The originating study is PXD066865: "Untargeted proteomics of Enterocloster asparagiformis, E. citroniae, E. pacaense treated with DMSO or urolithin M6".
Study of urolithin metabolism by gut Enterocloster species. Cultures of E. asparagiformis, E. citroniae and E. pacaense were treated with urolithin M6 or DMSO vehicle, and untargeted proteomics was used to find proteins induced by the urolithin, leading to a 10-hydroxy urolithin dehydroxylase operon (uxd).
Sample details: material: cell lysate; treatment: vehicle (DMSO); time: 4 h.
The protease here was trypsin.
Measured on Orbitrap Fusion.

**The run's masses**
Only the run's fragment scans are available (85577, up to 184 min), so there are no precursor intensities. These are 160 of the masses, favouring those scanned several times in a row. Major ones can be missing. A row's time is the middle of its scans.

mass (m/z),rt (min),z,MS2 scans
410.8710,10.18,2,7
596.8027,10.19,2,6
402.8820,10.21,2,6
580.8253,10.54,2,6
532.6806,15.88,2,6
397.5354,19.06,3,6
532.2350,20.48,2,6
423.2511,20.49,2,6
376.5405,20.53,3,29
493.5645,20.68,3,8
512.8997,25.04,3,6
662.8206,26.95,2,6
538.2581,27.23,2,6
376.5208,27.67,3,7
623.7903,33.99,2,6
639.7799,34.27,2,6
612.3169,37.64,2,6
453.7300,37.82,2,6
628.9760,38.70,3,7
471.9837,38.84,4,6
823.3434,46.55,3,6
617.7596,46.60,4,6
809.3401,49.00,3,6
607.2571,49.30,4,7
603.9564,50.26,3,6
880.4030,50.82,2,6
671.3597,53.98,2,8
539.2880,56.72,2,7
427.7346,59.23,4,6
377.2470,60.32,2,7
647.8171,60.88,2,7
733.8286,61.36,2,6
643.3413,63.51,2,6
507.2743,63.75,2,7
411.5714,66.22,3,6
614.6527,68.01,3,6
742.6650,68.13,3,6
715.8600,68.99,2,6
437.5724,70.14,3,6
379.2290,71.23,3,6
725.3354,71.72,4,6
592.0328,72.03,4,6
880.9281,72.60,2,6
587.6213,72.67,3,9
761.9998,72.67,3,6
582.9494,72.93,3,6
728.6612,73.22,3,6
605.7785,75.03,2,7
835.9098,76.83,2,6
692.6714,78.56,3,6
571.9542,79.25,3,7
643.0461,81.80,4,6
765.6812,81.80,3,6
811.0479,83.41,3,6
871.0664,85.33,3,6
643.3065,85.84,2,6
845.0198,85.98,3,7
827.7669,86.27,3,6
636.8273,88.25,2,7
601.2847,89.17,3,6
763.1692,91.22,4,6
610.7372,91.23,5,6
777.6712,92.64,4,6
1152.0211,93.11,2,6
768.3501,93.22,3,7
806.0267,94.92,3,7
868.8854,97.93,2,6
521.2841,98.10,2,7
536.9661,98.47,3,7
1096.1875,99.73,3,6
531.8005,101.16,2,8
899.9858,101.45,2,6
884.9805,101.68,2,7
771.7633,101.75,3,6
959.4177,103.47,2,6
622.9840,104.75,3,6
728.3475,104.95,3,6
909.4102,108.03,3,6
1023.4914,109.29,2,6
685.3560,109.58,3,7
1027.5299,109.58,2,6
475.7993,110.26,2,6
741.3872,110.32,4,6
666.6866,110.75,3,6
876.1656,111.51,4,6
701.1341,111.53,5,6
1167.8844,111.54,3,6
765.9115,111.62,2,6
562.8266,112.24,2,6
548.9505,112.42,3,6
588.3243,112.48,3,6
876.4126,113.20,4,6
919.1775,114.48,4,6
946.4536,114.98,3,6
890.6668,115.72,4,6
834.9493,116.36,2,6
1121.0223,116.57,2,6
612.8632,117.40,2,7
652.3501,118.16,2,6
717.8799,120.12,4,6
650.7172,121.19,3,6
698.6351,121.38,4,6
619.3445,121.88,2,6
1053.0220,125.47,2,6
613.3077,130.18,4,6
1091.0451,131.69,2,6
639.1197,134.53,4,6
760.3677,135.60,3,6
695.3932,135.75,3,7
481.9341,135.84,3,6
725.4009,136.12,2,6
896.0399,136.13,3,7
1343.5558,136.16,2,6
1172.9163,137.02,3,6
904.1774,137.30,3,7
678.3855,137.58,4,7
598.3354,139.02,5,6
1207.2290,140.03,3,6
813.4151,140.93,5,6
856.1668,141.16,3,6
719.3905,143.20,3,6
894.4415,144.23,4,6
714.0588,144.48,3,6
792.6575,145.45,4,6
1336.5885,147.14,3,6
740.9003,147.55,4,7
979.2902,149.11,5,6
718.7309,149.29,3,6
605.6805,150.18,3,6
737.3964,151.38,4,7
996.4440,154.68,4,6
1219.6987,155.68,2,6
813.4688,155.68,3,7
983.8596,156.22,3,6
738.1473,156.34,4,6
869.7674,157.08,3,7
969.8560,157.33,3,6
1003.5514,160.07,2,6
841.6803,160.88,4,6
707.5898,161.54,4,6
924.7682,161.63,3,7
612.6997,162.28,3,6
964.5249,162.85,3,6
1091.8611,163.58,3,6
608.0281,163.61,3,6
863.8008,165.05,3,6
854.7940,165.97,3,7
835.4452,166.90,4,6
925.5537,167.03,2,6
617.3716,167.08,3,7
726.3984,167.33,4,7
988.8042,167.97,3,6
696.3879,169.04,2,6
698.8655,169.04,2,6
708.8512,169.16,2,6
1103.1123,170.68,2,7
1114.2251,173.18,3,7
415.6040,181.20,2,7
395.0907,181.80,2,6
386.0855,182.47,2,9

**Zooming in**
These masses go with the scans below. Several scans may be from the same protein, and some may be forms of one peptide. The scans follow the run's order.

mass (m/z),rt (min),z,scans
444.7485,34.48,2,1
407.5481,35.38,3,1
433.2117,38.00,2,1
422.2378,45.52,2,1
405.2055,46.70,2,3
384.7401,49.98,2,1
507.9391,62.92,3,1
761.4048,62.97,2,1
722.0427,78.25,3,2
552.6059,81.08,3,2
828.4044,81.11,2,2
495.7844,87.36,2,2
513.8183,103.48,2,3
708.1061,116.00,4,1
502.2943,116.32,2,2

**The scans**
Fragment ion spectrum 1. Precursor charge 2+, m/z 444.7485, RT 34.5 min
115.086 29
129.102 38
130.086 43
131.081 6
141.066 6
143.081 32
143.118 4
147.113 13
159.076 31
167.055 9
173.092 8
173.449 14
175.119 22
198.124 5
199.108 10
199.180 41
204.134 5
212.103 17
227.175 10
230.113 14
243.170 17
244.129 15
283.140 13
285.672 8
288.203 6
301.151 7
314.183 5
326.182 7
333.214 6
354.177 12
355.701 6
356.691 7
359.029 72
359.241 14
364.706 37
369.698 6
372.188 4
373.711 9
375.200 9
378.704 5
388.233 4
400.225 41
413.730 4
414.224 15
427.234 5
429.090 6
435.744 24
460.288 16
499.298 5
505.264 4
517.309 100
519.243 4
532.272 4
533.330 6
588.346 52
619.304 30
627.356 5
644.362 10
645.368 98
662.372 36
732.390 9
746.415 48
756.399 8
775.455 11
Assignments:
| m/z | ion |
|---|---|
| 517.309 | y5 |
| 645.368 | y7 |
| 588.346 | y6 |
| 746.415 | y8 |
| 400.225 | y9-H2O^2+ |
| 364.706 | y8-H2O^2+ |
| 143.081 | b2 |
| 159.076 | int. TG |
| 115.086 | a2 |
| 435.744 | parent-H2O^2+ |
| 175.119 | y1 |
| 212.103 | int. ATG-H2O |
| 460.288 | y4 |
| 244.129 | b3 |
| 359.241 | y3 |
| 230.113 | int. ATG |
| 283.140 | b4-H2O |
| 354.177 | b5-H2O |
| 373.711 | y8^2+ |
| 173.092 | int. AT |
| 285.672 | y6-H2O^2+ |
| 301.151 | b4 |
| 131.081 | int. TG-CO |
| 288.203 | y2 |
| 141.066 | int. TG-H2O |
| 499.298 | y5-H2O |
| 627.356 | y7-H2O |
| 314.183 | y7-H2O^2+ |
| 372.188 | b5 |
Best hit: AATGAGTALR (very high, 99%)

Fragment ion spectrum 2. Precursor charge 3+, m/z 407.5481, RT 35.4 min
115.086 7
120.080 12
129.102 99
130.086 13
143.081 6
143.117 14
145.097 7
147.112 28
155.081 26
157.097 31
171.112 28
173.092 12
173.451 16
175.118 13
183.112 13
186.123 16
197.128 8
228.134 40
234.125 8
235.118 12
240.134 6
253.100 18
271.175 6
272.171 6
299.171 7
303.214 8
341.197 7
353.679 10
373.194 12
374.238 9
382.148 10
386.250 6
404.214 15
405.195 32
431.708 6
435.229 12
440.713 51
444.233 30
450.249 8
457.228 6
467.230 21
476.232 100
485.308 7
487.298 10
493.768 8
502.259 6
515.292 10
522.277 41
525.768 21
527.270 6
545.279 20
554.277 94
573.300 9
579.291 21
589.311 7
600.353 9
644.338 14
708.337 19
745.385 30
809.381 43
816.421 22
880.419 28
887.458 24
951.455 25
Assignments:
| m/z | ion |
|---|---|
| 476.232 | y8^2+ |
| 129.102 | y1-H2O |
| 554.277 | y10^2+ |
| 440.713 | y7^2+ |
| 809.381 | y6 |
| 522.277 | y10-CH4SO^2+ |
| 228.134 | int. GVA |
| 405.195 | y6^2+ |
| 157.097 | int. GV |
| 444.233 | y8-CH4SO^2+ |
| 745.385 | y6-CH4SO |
| 147.112 | y1 |
| 880.419 | y7 |
| 171.112 | b2 |
| 155.081 | int. AT-H2O |
| 951.455 | y8 |
| 887.458 | y8-CH4SO |
| 816.421 | y7-CH4SO |
| 467.230 | y8-H2O^2+ |
| 525.768 | y9^2+ |
| 579.291 | y4 |
| 708.337 | y5 |
| 644.338 | y5-CH4SO |
| 143.117 | a2 |
| 130.086 | y1-NH3 |
| 373.194 | y6-CH4SO^2+ |
| 173.092 | int. AT |
| 515.292 | y4-CH4SO |
| 450.249 | y3 |
| 303.214 | y2 |
| 493.768 | y9-CH4SO^2+ |
| 115.086 | int. AA-CO |
| 145.097 | int. AT-CO |
| 299.171 | int. GVAA |
| 143.081 | int. AA |
| 431.708 | y7-H2O^2+ |
| 386.250 | y3-CH4SO |
Best hit: IGVAATEEM[+15.9949]RK (very high, 99%)

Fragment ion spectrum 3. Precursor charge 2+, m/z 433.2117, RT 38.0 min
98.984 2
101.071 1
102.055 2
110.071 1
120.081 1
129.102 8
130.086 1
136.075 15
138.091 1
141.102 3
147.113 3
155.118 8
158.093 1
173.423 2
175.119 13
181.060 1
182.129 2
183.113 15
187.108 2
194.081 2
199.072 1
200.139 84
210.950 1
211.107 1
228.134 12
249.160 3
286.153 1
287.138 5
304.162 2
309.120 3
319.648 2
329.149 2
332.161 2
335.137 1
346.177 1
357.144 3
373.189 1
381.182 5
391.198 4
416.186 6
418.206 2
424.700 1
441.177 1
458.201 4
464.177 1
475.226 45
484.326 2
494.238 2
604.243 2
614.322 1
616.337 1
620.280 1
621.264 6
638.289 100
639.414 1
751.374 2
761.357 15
Assignments:
| m/z | ion |
|---|---|
| 638.289 | y5 |
| 200.139 | a2 |
| 475.226 | y4 |
| 136.075 | immonium Y |
| 175.119 | y1 |
| 228.134 | b2 |
| 621.264 | y5-NH3 |
| 287.138 | y2-NH3 |
| 391.198 | b3 |
| 458.201 | y4-NH3 |
| 304.162 | y2 |
| 751.374 | y6 |
| 319.648 | y5^2+ |
| 102.055 | immonium E |
| 418.206 | y3 |
| 158.093 | y1-NH3 |
| 211.107 | b2-NH3 |
| 335.137 | int. YGN |
| 373.189 | b3-H2O |
| 620.280 | y5-H2O |
| 424.700 | parent-NH3^2+ |
| 286.153 | y2-H2O |
| 464.177 | int. YGNE |
Best hit: NLYGNER (very high, 99%)

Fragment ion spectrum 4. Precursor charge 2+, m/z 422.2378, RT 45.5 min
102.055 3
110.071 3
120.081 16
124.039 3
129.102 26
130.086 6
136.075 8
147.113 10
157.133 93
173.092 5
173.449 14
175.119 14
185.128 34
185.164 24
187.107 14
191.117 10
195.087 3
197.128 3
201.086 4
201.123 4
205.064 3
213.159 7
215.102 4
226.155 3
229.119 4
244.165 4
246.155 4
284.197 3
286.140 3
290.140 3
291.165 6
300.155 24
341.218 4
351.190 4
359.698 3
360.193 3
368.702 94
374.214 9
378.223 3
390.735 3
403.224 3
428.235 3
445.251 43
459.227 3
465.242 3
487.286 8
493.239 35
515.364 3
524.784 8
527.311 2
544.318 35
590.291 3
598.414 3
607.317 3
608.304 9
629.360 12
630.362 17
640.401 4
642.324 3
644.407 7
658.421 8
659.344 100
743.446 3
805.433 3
Assignments:
| m/z | ion |
|---|---|
| 659.344 | y6 |
| 157.133 | a2 |
| 445.251 | y4 |
| 544.318 | y5 |
| 185.128 | b2 |
| 300.155 | b3 |
| 187.107 | int. DV-CO |
| 175.119 | y1 |
| 374.214 | y3 |
| 229.119 | int. LD |
| 246.155 | y2 |
| 215.102 | int. DV |
| 201.123 | int. LD-CO |
| 286.140 | int. DVA |
| 642.324 | y6-NH3 |
Best hit: ALDVAQAR (very high, 99%)
Probable second peptide in the scan: VIAAPVSGK [z=2] - y1 147.113, b2 213.159, b3 284.197, y3 291.165, y5 487.286, y7 629.360

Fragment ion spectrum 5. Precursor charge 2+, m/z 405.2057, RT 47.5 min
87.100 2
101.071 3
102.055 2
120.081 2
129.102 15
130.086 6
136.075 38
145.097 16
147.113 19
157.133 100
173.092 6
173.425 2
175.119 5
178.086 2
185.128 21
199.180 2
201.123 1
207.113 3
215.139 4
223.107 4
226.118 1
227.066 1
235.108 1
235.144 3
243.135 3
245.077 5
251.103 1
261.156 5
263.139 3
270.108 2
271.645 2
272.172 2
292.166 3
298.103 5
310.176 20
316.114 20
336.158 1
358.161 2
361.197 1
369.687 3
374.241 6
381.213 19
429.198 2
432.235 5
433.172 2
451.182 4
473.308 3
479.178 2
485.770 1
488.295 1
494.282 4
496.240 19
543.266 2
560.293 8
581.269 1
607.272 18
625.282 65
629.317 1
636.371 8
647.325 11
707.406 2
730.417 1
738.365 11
Assignments:
| m/z | ion |
|---|---|
| 157.133 | a2 |
| 625.282 | y5 |
| 136.075 | immonium Y |
| 185.128 | b2 |
| 310.176 | y2 |
| 316.114 | int. EDA |
| 147.113 | y1 |
| 496.240 | y4 |
| 381.213 | y3 |
| 607.272 | y5-H2O |
| 129.102 | y1-H2O |
| 738.365 | y6 |
| 130.086 | y1-NH3 |
| 298.103 | int. EDA-H2O |
| 245.077 | int. ED |
| 215.139 | int. LE-CO |
| 292.166 | y2-H2O |
| 243.135 | int. LE |
| 207.113 | int. AY-CO |
| 369.687 | y6^2+ |
| 102.055 | immonium E |
| 429.198 | b4 |
| 479.178 | int. EDAY |
| 358.161 | int. LED |
| 227.066 | int. ED-H2O |
| 235.108 | int. AY |
Best hit: ALEDAYK (very high, 99%)

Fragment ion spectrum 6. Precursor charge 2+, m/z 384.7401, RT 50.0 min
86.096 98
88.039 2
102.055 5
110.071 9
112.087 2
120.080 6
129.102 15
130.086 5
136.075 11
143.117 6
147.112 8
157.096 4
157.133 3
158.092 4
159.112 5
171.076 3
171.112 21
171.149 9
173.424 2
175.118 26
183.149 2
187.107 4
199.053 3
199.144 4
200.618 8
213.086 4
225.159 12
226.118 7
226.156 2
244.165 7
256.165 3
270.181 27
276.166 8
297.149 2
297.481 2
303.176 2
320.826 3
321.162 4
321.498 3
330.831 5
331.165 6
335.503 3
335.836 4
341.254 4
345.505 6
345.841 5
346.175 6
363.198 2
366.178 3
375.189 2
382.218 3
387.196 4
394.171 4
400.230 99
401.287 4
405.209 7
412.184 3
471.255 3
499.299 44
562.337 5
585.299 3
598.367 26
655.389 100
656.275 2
Assignments:
| m/z | ion |
|---|---|
| 655.389 | y6 |
| 400.230 | y3 |
| 86.096 | immonium L/I |
| 499.299 | y4 |
| 270.181 | b3 |
| 175.118 | y1 |
| 598.367 | y5 |
| 171.112 | b2 |
| 129.102 | int. GV-CO |
| 171.149 | int. VV-CO |
| 226.118 | int. PQ |
| 143.117 | a2 |
| 158.092 | y1-NH3 |
| 199.144 | int. VV |
| 157.096 | int. GV |
| 382.218 | y3-H2O |
| 256.165 | int. GVV |
| 112.087 | immonium R-NH3 |
| 303.176 | y2 |
Best hit: IGVVPQR (very high, 99%)

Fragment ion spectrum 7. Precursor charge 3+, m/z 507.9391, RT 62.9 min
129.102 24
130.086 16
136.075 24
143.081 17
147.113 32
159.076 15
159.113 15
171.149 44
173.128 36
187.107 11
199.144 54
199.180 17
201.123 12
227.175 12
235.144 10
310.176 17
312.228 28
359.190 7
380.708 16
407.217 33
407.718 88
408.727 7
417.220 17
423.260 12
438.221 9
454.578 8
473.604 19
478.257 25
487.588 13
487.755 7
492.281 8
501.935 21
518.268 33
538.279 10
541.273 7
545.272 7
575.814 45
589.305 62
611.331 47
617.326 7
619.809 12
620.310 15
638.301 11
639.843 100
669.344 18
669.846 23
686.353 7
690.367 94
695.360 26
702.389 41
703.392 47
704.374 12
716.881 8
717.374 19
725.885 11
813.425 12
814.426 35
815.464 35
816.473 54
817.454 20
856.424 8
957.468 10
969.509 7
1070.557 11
Assignments:
| m/z | ion |
|---|---|
| 639.843 | y12^2+ |
| 690.367 | y13^2+ |
| 611.331 | y11^2+ |
| 575.814 | y10^2+ |
| 147.113 | y1 |
| 136.075 | immonium Y |
| 129.102 | y1-H2O |
| 501.935 | parent-H2O^3+ |
| 717.374 | y14-NH3^2+ |
| 143.081 | b2 |
| 310.176 | y2 |
| 130.086 | y1-NH3 |
| 423.260 | y3 |
| 725.885 | y14^2+ |
| 716.881 | y14-H2O^2+ |
| 541.273 | b12-H2O^2+ |
Best hit: AATGAGTALRNDLYK (very high, 99%)

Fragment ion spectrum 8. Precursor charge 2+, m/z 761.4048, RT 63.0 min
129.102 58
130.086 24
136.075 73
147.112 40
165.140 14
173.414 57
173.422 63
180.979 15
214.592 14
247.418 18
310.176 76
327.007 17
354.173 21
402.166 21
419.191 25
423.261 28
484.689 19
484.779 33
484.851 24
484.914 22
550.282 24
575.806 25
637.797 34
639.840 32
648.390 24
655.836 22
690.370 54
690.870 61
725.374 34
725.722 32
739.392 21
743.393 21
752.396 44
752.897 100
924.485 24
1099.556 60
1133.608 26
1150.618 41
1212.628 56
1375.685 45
Same neutral mass as scan 7, in a different charge state and at about the same time. Recurring here: scan 7's y1, y2, y3, y10^2+, y12^2+ and y13^2+.
Assignments:
| m/z | ion |
|---|---|
| 752.897 | parent-NH3^2+ |
| 310.176 | y2 |
| 136.075 | immonium Y |
| 690.870 | y13^2+ M+1 |
| 1099.556 | b12 |
| 129.102 | y1-H2O |
| 1212.628 | b13 |
| 690.370 | y13^2+ |
| 1375.685 | b14 |
| 752.396 | parent-H2O^2+ |
| 1150.618 | y10 |
| 147.112 | y1 |
| 639.840 | y12^2+ |
| 423.261 | y3 |
| 1133.608 | y10-NH3 |
| 575.806 | y10^2+ |
| 550.282 | b12^2+ |
| 130.086 | y1-NH3 |
| 354.173 | b5-H2O |
Best hit: AATGAGTALRNDLYK (high, 90%)

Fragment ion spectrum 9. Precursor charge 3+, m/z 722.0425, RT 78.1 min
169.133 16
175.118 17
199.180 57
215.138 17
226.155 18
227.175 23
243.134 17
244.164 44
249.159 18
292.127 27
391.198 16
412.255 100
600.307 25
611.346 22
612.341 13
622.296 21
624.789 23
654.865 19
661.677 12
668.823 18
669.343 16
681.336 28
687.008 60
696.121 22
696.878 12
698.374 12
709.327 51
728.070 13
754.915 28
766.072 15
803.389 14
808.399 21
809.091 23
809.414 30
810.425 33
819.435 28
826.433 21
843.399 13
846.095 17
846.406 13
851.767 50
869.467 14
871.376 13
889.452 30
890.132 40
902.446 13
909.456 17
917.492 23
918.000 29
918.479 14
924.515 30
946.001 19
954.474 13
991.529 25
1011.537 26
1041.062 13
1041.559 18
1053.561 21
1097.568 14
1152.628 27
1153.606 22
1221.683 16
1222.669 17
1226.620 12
Assignments:
| m/z | ion |
|---|---|
| 412.255 | y4 |
| 244.164 | y2 |
| 810.425 | y8-NH3 |
| 924.515 | y9 |
| 918.000 | y18^2+ M+1 |
| 819.435 | b17^2+ |
| 754.915 | y15^2+ |
| 1011.537 | y10 |
| 917.492 | y18^2+ |
| 611.346 | y12^2+ |
| 654.865 | y13^2+ |
| 946.001 | y19^2+ |
| 226.155 | y2-H2O |
| 1221.683 | y12 |
Best hit: GSEGPVESLSPISPTAKDPAPK (high, 90%)

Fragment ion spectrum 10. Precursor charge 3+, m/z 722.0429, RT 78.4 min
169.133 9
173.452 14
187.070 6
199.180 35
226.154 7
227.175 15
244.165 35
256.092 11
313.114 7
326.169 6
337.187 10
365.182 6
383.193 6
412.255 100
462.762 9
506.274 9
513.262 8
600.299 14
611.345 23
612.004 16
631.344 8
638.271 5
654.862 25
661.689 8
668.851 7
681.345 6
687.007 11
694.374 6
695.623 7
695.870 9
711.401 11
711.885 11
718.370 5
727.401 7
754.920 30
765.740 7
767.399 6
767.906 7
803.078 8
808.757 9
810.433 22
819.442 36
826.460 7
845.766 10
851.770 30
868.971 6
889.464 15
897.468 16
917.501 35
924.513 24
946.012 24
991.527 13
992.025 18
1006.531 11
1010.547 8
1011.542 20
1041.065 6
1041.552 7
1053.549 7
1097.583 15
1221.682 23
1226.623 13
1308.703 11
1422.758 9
The same precursor as scan 9 and at about the same time. Shared peaks include scan 9's y9, y10, y12, y12^2+, y13^2+, y15^2+, y18^2+ and y19^2+.
Assignments:
| m/z | ion |
|---|---|
| 412.255 | y4 |
| 819.442 | y16^2+ |
| 244.165 | y2 |
| 917.501 | y18^2+ |
| 754.920 | y15^2+ |
| 654.862 | y13^2+ |
| 946.012 | y19^2+ |
| 924.513 | y9 |
| 611.345 | y12^2+ |
| 1221.682 | y12 |
| 810.433 | y8-NH3 |
| 1011.542 | y10 |
| 256.092 | b3-H2O |
| 711.401 | y14^2+ |
| 1308.703 | y13 |
| 506.274 | y10^2+ |
| 462.762 | y9^2+ |
| 226.154 | y2-H2O |
| 313.114 | b4-H2O |
| 383.193 | int. EGPV |
| 326.169 | int. PVE |
| 187.070 | int. EG |
| 868.971 | y17^2+ |
| 638.271 | b7-H2O |
Best hit: GSEGPVESLSPISPTAKDPAPK (very high, 99%)

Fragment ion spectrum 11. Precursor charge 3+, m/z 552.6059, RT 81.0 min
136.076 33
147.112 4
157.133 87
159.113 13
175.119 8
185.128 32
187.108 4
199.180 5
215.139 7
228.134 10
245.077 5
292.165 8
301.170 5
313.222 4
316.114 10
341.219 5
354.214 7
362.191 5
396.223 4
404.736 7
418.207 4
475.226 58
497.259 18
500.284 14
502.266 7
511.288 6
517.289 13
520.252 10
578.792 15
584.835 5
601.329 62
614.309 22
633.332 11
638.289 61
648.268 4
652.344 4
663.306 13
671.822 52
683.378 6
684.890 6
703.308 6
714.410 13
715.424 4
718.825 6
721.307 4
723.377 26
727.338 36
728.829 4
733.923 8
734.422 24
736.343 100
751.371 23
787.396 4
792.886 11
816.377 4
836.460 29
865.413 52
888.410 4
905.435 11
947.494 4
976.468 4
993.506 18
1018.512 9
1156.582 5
Relative to scan 3, the neutral mass is about 790.39 Da heavier. Shared peaks include that scan's y1, y3, y4, y5 and y6. Shifted by that mass: scan 3's b2 to 1018.512 (b9 here).
Assignments:
| m/z | ion |
|---|---|
| 736.343 | y12^2+ |
| 157.133 | a2 |
| 638.289 | y5 |
| 475.226 | y4 |
| 671.822 | y11^2+ |
| 865.413 | y7 |
| 727.338 | y12-H2O^2+ |
| 136.076 | immonium Y |
| 185.128 | b2 |
| 751.371 | y6 |
| 614.309 | y10^2+ |
| 993.506 | y8 |
| 497.259 | y8^2+ |
| 578.792 | y9^2+ |
| 905.435 | b8 |
| 792.886 | y13^2+ |
| 316.114 | int. EDA |
| 228.134 | int. NL |
| 1018.512 | b9 |
| 175.119 | y1 |
| 292.165 | int. YK |
| 1156.582 | y9 |
| 245.077 | int. ED |
| 418.207 | y3 |
| 888.410 | b8-NH3 |
Best hit: ALEDAYKNLYGNER (very high, 99%)

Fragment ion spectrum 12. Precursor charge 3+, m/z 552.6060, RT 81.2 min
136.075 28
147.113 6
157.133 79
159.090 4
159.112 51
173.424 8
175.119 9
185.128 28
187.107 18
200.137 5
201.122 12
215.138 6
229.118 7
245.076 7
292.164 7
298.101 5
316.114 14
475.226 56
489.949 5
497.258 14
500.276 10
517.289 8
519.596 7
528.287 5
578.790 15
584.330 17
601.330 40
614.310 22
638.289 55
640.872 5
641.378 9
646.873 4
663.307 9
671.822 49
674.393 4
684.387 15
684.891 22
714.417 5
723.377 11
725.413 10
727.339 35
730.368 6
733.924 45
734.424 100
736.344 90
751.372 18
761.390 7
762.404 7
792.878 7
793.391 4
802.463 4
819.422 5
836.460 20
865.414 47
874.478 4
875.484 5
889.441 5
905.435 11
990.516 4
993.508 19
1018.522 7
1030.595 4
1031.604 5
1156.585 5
Same precursor as scan 11 and at about the same time. Recurring here: scan 11's y7, y8, y8^2+, y9^2+, y10^2+, y11^2+, y12^2+ and y13^2+.
Assignments:
| m/z | ion |
|---|---|
| 736.344 | y12^2+ |
| 157.133 | a2 |
| 475.226 | y4 |
| 638.289 | y5 |
| 671.822 | y11^2+ |
| 865.414 | y7 |
| 727.339 | y12-H2O^2+ |
| 185.128 | b2 |
| 136.075 | immonium Y |
| 614.310 | y10^2+ |
| 993.508 | y8 |
| 751.372 | y6 |
| 578.790 | y9^2+ |
| 497.258 | y8^2+ |
| 316.114 | int. EDA |
| 905.435 | b8 |
| 175.119 | y1 |
| 245.076 | int. ED |
| 792.878 | y13^2+ |
| 292.164 | int. YK |
| 1018.522 | b9 |
| 298.101 | int. EDA-H2O |
Best hit: ALEDAYKNLYGNER (very high, 99%)

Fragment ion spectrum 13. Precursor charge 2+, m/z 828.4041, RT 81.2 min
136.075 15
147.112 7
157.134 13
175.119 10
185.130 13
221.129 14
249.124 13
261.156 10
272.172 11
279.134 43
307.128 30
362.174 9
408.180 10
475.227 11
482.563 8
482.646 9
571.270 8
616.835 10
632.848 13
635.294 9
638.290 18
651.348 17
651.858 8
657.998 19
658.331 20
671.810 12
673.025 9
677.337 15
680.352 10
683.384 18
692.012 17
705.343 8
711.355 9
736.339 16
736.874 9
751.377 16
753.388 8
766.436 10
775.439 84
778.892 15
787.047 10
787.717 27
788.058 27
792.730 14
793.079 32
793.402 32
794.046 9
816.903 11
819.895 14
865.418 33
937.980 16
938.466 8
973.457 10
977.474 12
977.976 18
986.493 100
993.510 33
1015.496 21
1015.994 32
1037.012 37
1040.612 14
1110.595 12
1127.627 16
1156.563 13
The same neutral mass as scan 11, in a different charge state and at about the same time. Shared peaks include that scan's y4, y5, y6, y7, y8, y9, y11^2+ and y12^2+.
Assignments:
| m/z | ion |
|---|---|
| 865.418 | y7 |
| 993.510 | y8 |
| 638.290 | y5 |
| 751.377 | y6 |
| 736.339 | y12^2+ |
| 136.075 | immonium Y |
| 819.895 | parent-NH3^2+ |
| 185.130 | b2 |
| 1156.563 | y9 |
| 157.134 | a2 |
| 671.810 | y11^2+ |
| 475.227 | y4 |
| 175.119 | y1 |
Best hit: ALEDAYKNLYGNER (very high, 99%)

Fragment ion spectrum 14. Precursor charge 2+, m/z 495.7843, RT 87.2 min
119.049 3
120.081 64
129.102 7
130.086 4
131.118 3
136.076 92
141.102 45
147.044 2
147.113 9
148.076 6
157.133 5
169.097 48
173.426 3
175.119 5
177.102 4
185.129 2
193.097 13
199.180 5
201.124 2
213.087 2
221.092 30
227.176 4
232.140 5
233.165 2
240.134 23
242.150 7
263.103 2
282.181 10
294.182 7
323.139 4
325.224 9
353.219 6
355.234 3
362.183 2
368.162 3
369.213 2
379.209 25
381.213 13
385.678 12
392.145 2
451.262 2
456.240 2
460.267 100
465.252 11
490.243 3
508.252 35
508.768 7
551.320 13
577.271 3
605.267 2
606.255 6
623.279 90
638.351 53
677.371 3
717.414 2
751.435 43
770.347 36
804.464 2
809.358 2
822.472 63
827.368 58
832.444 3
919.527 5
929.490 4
Assignments:
| m/z | ion |
|---|---|
| 460.267 | y9^2+ |
| 120.081 | immonium F |
| 822.472 | y8 |
| 638.351 | y6 |
| 169.097 | b2 |
| 141.102 | a2 |
| 751.435 | y7 |
| 240.134 | b3 |
| 381.213 | y3 |
| 551.320 | y5 |
| 282.181 | int. PAL |
| 325.224 | a4 |
| 147.113 | y1 |
| 129.102 | y1-H2O |
| 294.182 | y2 |
| 353.219 | b4 |
| 919.527 | y9 |
| 157.133 | int. AL-CO |
| 130.086 | y1-NH3 |
| 185.129 | int. AL |
| 201.124 | int. LS |
| 369.213 | int. PALS |
| 451.262 | y9-H2O^2+ |
| 804.464 | y8-H2O |
Best hit: APALSGISFK (very high, 99%)
Probable second peptide in the scan: YGFDEFGR [z=2] - y1 175.119, b2 221.092, y2 232.140, b3 368.162, y3 379.209, y4 508.252, y5 623.279, y6 770.347, y7 827.368

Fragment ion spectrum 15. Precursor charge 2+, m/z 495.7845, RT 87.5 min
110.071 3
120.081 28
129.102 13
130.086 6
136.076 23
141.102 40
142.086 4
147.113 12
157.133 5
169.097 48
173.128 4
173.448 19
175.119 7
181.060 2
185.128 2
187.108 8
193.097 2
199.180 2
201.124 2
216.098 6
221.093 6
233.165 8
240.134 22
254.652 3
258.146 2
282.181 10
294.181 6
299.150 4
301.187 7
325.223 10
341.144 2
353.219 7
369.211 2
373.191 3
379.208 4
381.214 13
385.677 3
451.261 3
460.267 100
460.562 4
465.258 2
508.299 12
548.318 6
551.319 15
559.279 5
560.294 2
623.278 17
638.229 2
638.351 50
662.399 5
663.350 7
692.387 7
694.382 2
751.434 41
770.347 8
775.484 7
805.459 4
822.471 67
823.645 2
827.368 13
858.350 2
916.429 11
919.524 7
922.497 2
Same precursor as scan 14 and at about the same time. Recurring here: scan 14's y2, y3, y5, y6, y7, y8, y9 and y9^2+.
Assignments:
| m/z | ion |
|---|---|
| 460.267 | y9^2+ |
| 822.471 | y8 |
| 638.351 | y6 |
| 169.097 | b2 |
| 751.434 | y7 |
| 141.102 | a2 |
| 120.081 | immonium F |
| 240.134 | b3 |
| 551.319 | y5 |
| 129.102 | y1-H2O |
| 381.214 | y3 |
| 147.113 | y1 |
| 325.223 | a4 |
| 282.181 | int. PAL |
| 353.219 | b4 |
| 919.524 | y9 |
| 294.181 | y2 |
| 130.086 | y1-NH3 |
| 157.133 | int. AL-CO |
| 173.128 | int. LS-CO |
| 451.261 | y9-H2O^2+ |
| 201.124 | int. LS |
| 185.128 | int. AL |
| 369.211 | int. PALS |
| 258.146 | int. LSG |
Best hit: APALSGISFK (very high, 99%)
Probable second peptide in the scan: YGFDEFGR [z=2] - y1 175.119, b2 221.093, y3 379.208, y5 623.278, y6 770.347, y7 827.368

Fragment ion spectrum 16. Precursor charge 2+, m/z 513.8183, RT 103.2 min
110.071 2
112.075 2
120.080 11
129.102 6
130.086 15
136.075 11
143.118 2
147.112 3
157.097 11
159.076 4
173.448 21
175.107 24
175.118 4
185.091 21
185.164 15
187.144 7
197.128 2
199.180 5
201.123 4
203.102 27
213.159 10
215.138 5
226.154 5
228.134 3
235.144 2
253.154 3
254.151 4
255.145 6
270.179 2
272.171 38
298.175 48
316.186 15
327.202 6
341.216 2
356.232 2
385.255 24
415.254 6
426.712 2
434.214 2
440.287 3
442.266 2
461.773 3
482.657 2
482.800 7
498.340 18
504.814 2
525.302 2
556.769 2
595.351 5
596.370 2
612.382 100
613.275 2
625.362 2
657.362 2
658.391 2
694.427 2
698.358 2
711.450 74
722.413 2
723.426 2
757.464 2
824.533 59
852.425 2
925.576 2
Assignments:
| m/z | ion |
|---|---|
| 612.382 | y5 |
| 711.450 | y6 |
| 824.533 | y7 |
| 298.175 | b3-H2O |
| 272.171 | y2 |
| 203.102 | b2 |
| 385.255 | y3 |
| 175.107 | a2 |
| 185.091 | b2-H2O |
| 498.340 | y4 |
| 185.164 | int. LV-CO |
| 316.186 | b3 |
| 213.159 | int. LV |
| 187.144 | int. TL-CO |
| 255.145 | y2-NH3 |
| 327.202 | int. LVN |
| 415.254 | b4 |
| 595.351 | y5-NH3 |
| 215.138 | int. TL |
| 175.118 | y1 |
| 440.287 | int. LVNL |
| 228.134 | int. NL |
| 341.216 | int. NLI |
| 925.576 | y8 |
| 694.427 | y6-NH3 |
| 197.128 | int. TL-H2O |
| 356.232 | y6^2+ |
| 504.814 | parent-H2O^2+ |
Best hit: TTLVNLIPR (very high, 99%)

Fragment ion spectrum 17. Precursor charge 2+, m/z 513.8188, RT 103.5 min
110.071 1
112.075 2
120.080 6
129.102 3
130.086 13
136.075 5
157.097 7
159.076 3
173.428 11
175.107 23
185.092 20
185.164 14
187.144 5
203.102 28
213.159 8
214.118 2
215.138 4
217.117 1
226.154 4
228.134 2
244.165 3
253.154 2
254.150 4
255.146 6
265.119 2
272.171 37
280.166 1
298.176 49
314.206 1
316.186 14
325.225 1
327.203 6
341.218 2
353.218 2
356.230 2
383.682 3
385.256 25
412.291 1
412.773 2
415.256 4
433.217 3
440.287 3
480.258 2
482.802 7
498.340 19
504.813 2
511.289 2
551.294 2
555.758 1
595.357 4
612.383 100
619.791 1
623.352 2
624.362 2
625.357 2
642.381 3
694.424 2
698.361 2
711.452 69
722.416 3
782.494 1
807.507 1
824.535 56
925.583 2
Same precursor as scan 16 and at about the same time. The peaks in common include that scan's y2, y3, y4, y5, y6, y6^2+, y7 and y8.
Assignments:
| m/z | ion |
|---|---|
| 612.383 | y5 |
| 711.452 | y6 |
| 824.535 | y7 |
| 298.176 | b3-H2O |
| 272.171 | y2 |
| 203.102 | b2 |
| 385.256 | y3 |
| 175.107 | a2 |
| 185.092 | b2-H2O |
| 498.340 | y4 |
| 316.186 | b3 |
| 185.164 | int. LV-CO |
| 213.159 | int. LV |
| 255.146 | y2-NH3 |
| 327.203 | int. LVN |
| 187.144 | int. TL-CO |
| 415.256 | b4 |
| 215.138 | int. TL |
| 595.357 | y5-NH3 |
| 440.287 | int. LVNL |
| 642.381 | b6 |
| 925.583 | y8 |
| 625.357 | b6-NH3 |
| 228.134 | int. NL |
| 504.813 | parent-H2O^2+ |
| 694.424 | y6-NH3 |
| 356.230 | y6^2+ |
| 412.773 | y7^2+ |
| 214.118 | int. VN |
| 511.289 | b5-H2O |
| 341.218 | int. NLI |
| 807.507 | y7-NH3 |
| 314.206 | int. TLV |
Best hit: TTLVNLIPR (very high, 99%)

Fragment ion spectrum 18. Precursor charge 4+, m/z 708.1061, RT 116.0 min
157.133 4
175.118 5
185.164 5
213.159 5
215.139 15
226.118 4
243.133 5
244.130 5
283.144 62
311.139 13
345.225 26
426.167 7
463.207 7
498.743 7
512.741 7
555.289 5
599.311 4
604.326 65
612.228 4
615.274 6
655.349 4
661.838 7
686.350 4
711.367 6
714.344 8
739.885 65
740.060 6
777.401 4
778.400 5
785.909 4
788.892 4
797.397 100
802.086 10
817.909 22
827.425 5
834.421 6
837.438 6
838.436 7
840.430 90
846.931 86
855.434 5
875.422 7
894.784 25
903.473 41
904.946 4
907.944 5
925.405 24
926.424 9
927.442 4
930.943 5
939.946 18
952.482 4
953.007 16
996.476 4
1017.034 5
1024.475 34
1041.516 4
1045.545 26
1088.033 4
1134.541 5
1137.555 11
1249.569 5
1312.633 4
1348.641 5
Assignments: -
Best hit: no reliable match

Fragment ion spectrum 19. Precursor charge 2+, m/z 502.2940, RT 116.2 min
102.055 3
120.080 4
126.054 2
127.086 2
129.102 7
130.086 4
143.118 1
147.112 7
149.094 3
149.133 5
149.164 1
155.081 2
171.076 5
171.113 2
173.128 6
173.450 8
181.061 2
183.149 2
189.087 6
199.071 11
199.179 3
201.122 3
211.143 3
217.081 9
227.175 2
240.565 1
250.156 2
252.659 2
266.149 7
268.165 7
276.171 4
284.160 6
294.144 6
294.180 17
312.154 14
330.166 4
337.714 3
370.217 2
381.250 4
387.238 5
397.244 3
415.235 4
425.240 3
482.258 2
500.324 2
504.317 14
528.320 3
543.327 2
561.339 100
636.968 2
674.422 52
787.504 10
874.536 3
Assignments:
| m/z | ion |
|---|---|
| 561.339 | y5 |
| 674.422 | y6 |
| 294.180 | y2 |
| 504.317 | y4 |
| 312.154 | b3-H2O |
| 199.071 | b2-H2O |
| 787.504 | y7 |
| 217.081 | b2 |
| 129.102 | y1-H2O |
| 268.165 | int. LGP |
| 147.112 | y1 |
| 189.087 | a2 |
| 173.128 | int. SI-CO |
| 330.166 | b3 |
| 415.235 | int. GPLF |
| 120.080 | immonium F |
| 381.250 | int. ILGP |
| 276.171 | y2-H2O |
| 130.086 | y1-NH3 |
| 425.240 | b4-H2O |
| 337.714 | y6^2+ |
| 199.179 | int. IL-CO |
| 102.055 | a1 |
| 211.143 | int. PL |
| 201.122 | int. SI |
| 874.536 | y8 |
| 482.258 | b5-H2O |
| 227.175 | int. IL |
| 171.113 | int. LG |
| 155.081 | int. GP |
| 252.659 | y4^2+ |
| 183.149 | int. PL-CO |
| 127.086 | int. GP-CO |
| 143.118 | int. LG-CO |
Best hit: ESILGPLFK (very high, 99%)

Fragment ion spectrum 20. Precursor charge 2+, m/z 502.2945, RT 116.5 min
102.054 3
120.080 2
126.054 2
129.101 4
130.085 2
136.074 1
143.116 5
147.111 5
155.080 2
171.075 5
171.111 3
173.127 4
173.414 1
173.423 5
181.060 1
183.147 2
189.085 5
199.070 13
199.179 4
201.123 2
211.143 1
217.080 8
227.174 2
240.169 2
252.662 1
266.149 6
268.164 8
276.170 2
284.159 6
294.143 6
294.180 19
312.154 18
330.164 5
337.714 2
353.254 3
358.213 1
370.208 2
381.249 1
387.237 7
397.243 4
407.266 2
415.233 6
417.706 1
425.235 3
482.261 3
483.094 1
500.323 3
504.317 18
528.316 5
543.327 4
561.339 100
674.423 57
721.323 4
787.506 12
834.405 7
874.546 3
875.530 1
Same precursor as scan 19 and at about the same time. Recurring here: that scan's y2, y4, y4^2+, y5, y6, y6^2+, y7 and y8.
Assignments:
| m/z | ion |
|---|---|
| 561.339 | y5 |
| 674.423 | y6 |
| 294.180 | y2 |
| 504.317 | y4 |
| 312.154 | b3-H2O |
| 199.070 | b2-H2O |
| 787.506 | y7 |
| 268.164 | int. LGP |
| 217.080 | b2 |
| 415.233 | int. GPLF |
| 143.116 | int. LG-CO |
| 189.085 | a2 |
| 147.111 | y1 |
| 330.164 | b3 |
| 173.127 | int. SI-CO |
| 129.101 | y1-H2O |
| 199.179 | int. IL-CO |
| 425.235 | b4-H2O |
| 874.546 | y8 |
| 171.111 | int. LG |
| 482.261 | b5-H2O |
| 102.054 | a1 |
| 337.714 | y6^2+ |
| 120.080 | immonium F |
| 227.174 | int. IL |
| 130.085 | y1-NH3 |
| 276.170 | y2-H2O |
| 183.147 | int. PL-CO |
| 201.123 | int. SI |
| 155.080 | int. GP |
| 407.266 | y3 |
| 381.249 | int. ILGP |
| 211.143 | int. PL |
| 252.662 | y4^2+ |
| 358.213 | int. PLF |
Best hit: ESILGPLFK (very high, 99%)

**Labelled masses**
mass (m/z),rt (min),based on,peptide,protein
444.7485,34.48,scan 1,AATGAGTALR,ABC transporter ATP-binding protein (A0ABV1DFM5)
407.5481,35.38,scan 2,IGVAATEEM[+15.9949]RK,YgeY family selenium metabolism-linked hydrolase (A0ABV1D6P6)
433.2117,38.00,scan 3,NLYGNER,YgeY family selenium metabolism-linked hydrolase (A0ABV1D6P6)
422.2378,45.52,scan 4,ALDVAQAR,a variant or close relative of ABC transporter ATP-binding protein (A0ABV1DFM5)
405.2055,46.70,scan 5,ALEDAYK,YgeY family selenium metabolism-linked hydrolase (A0ABV1D6P6)
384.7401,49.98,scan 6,IGVVPQR,ABC transporter ATP-binding protein (A0ABV1DFM5)
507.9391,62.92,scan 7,AATGAGTALRNDLYK,ABC transporter ATP-binding protein (A0ABV1DFM5)
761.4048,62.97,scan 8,AATGAGTALRNDLYK,ABC transporter ATP-binding protein (A0ABV1DFM5)
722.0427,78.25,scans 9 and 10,GSEGPVESLSPISPTAKDPAPK,ABC transporter ATP-binding protein (A0ABV1DFM5)
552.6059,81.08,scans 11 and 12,ALEDAYKNLYGNER,YgeY family selenium metabolism-linked hydrolase (A0ABV1D6P6)
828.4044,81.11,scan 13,ALEDAYKNLYGNER,YgeY family selenium metabolism-linked hydrolase (A0ABV1D6P6)
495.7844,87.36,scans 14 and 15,APALSGISFK,ABC transporter ATP-binding protein (A0ABV1DFM5)
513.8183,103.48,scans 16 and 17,TTLVNLIPR,ABC transporter ATP-binding protein (A0ABV1DFM5)
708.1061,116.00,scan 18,unknown,-
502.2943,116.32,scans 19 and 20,ESILGPLFK,ABC transporter ATP-binding protein (A0ABV1DFM5)

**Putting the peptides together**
- Scans 1, 4, 6, 7, 8, 9, 10, 14, 15, 16, 17, 19 and 20: 8 peptides of ABC transporter ATP-binding protein (WMQ36_29860, A0ABV1DFM5, Enterocloster hominis) or of its close relatives.
- Scans 2, 3, 5, 11, 12 and 13: 4 peptides of YgeY family selenium metabolism-linked hydrolase (WMQ36_13990, A0ABV1D6P6, Enterocloster hominis). These scans cover residues 350-374 of its 438 residues.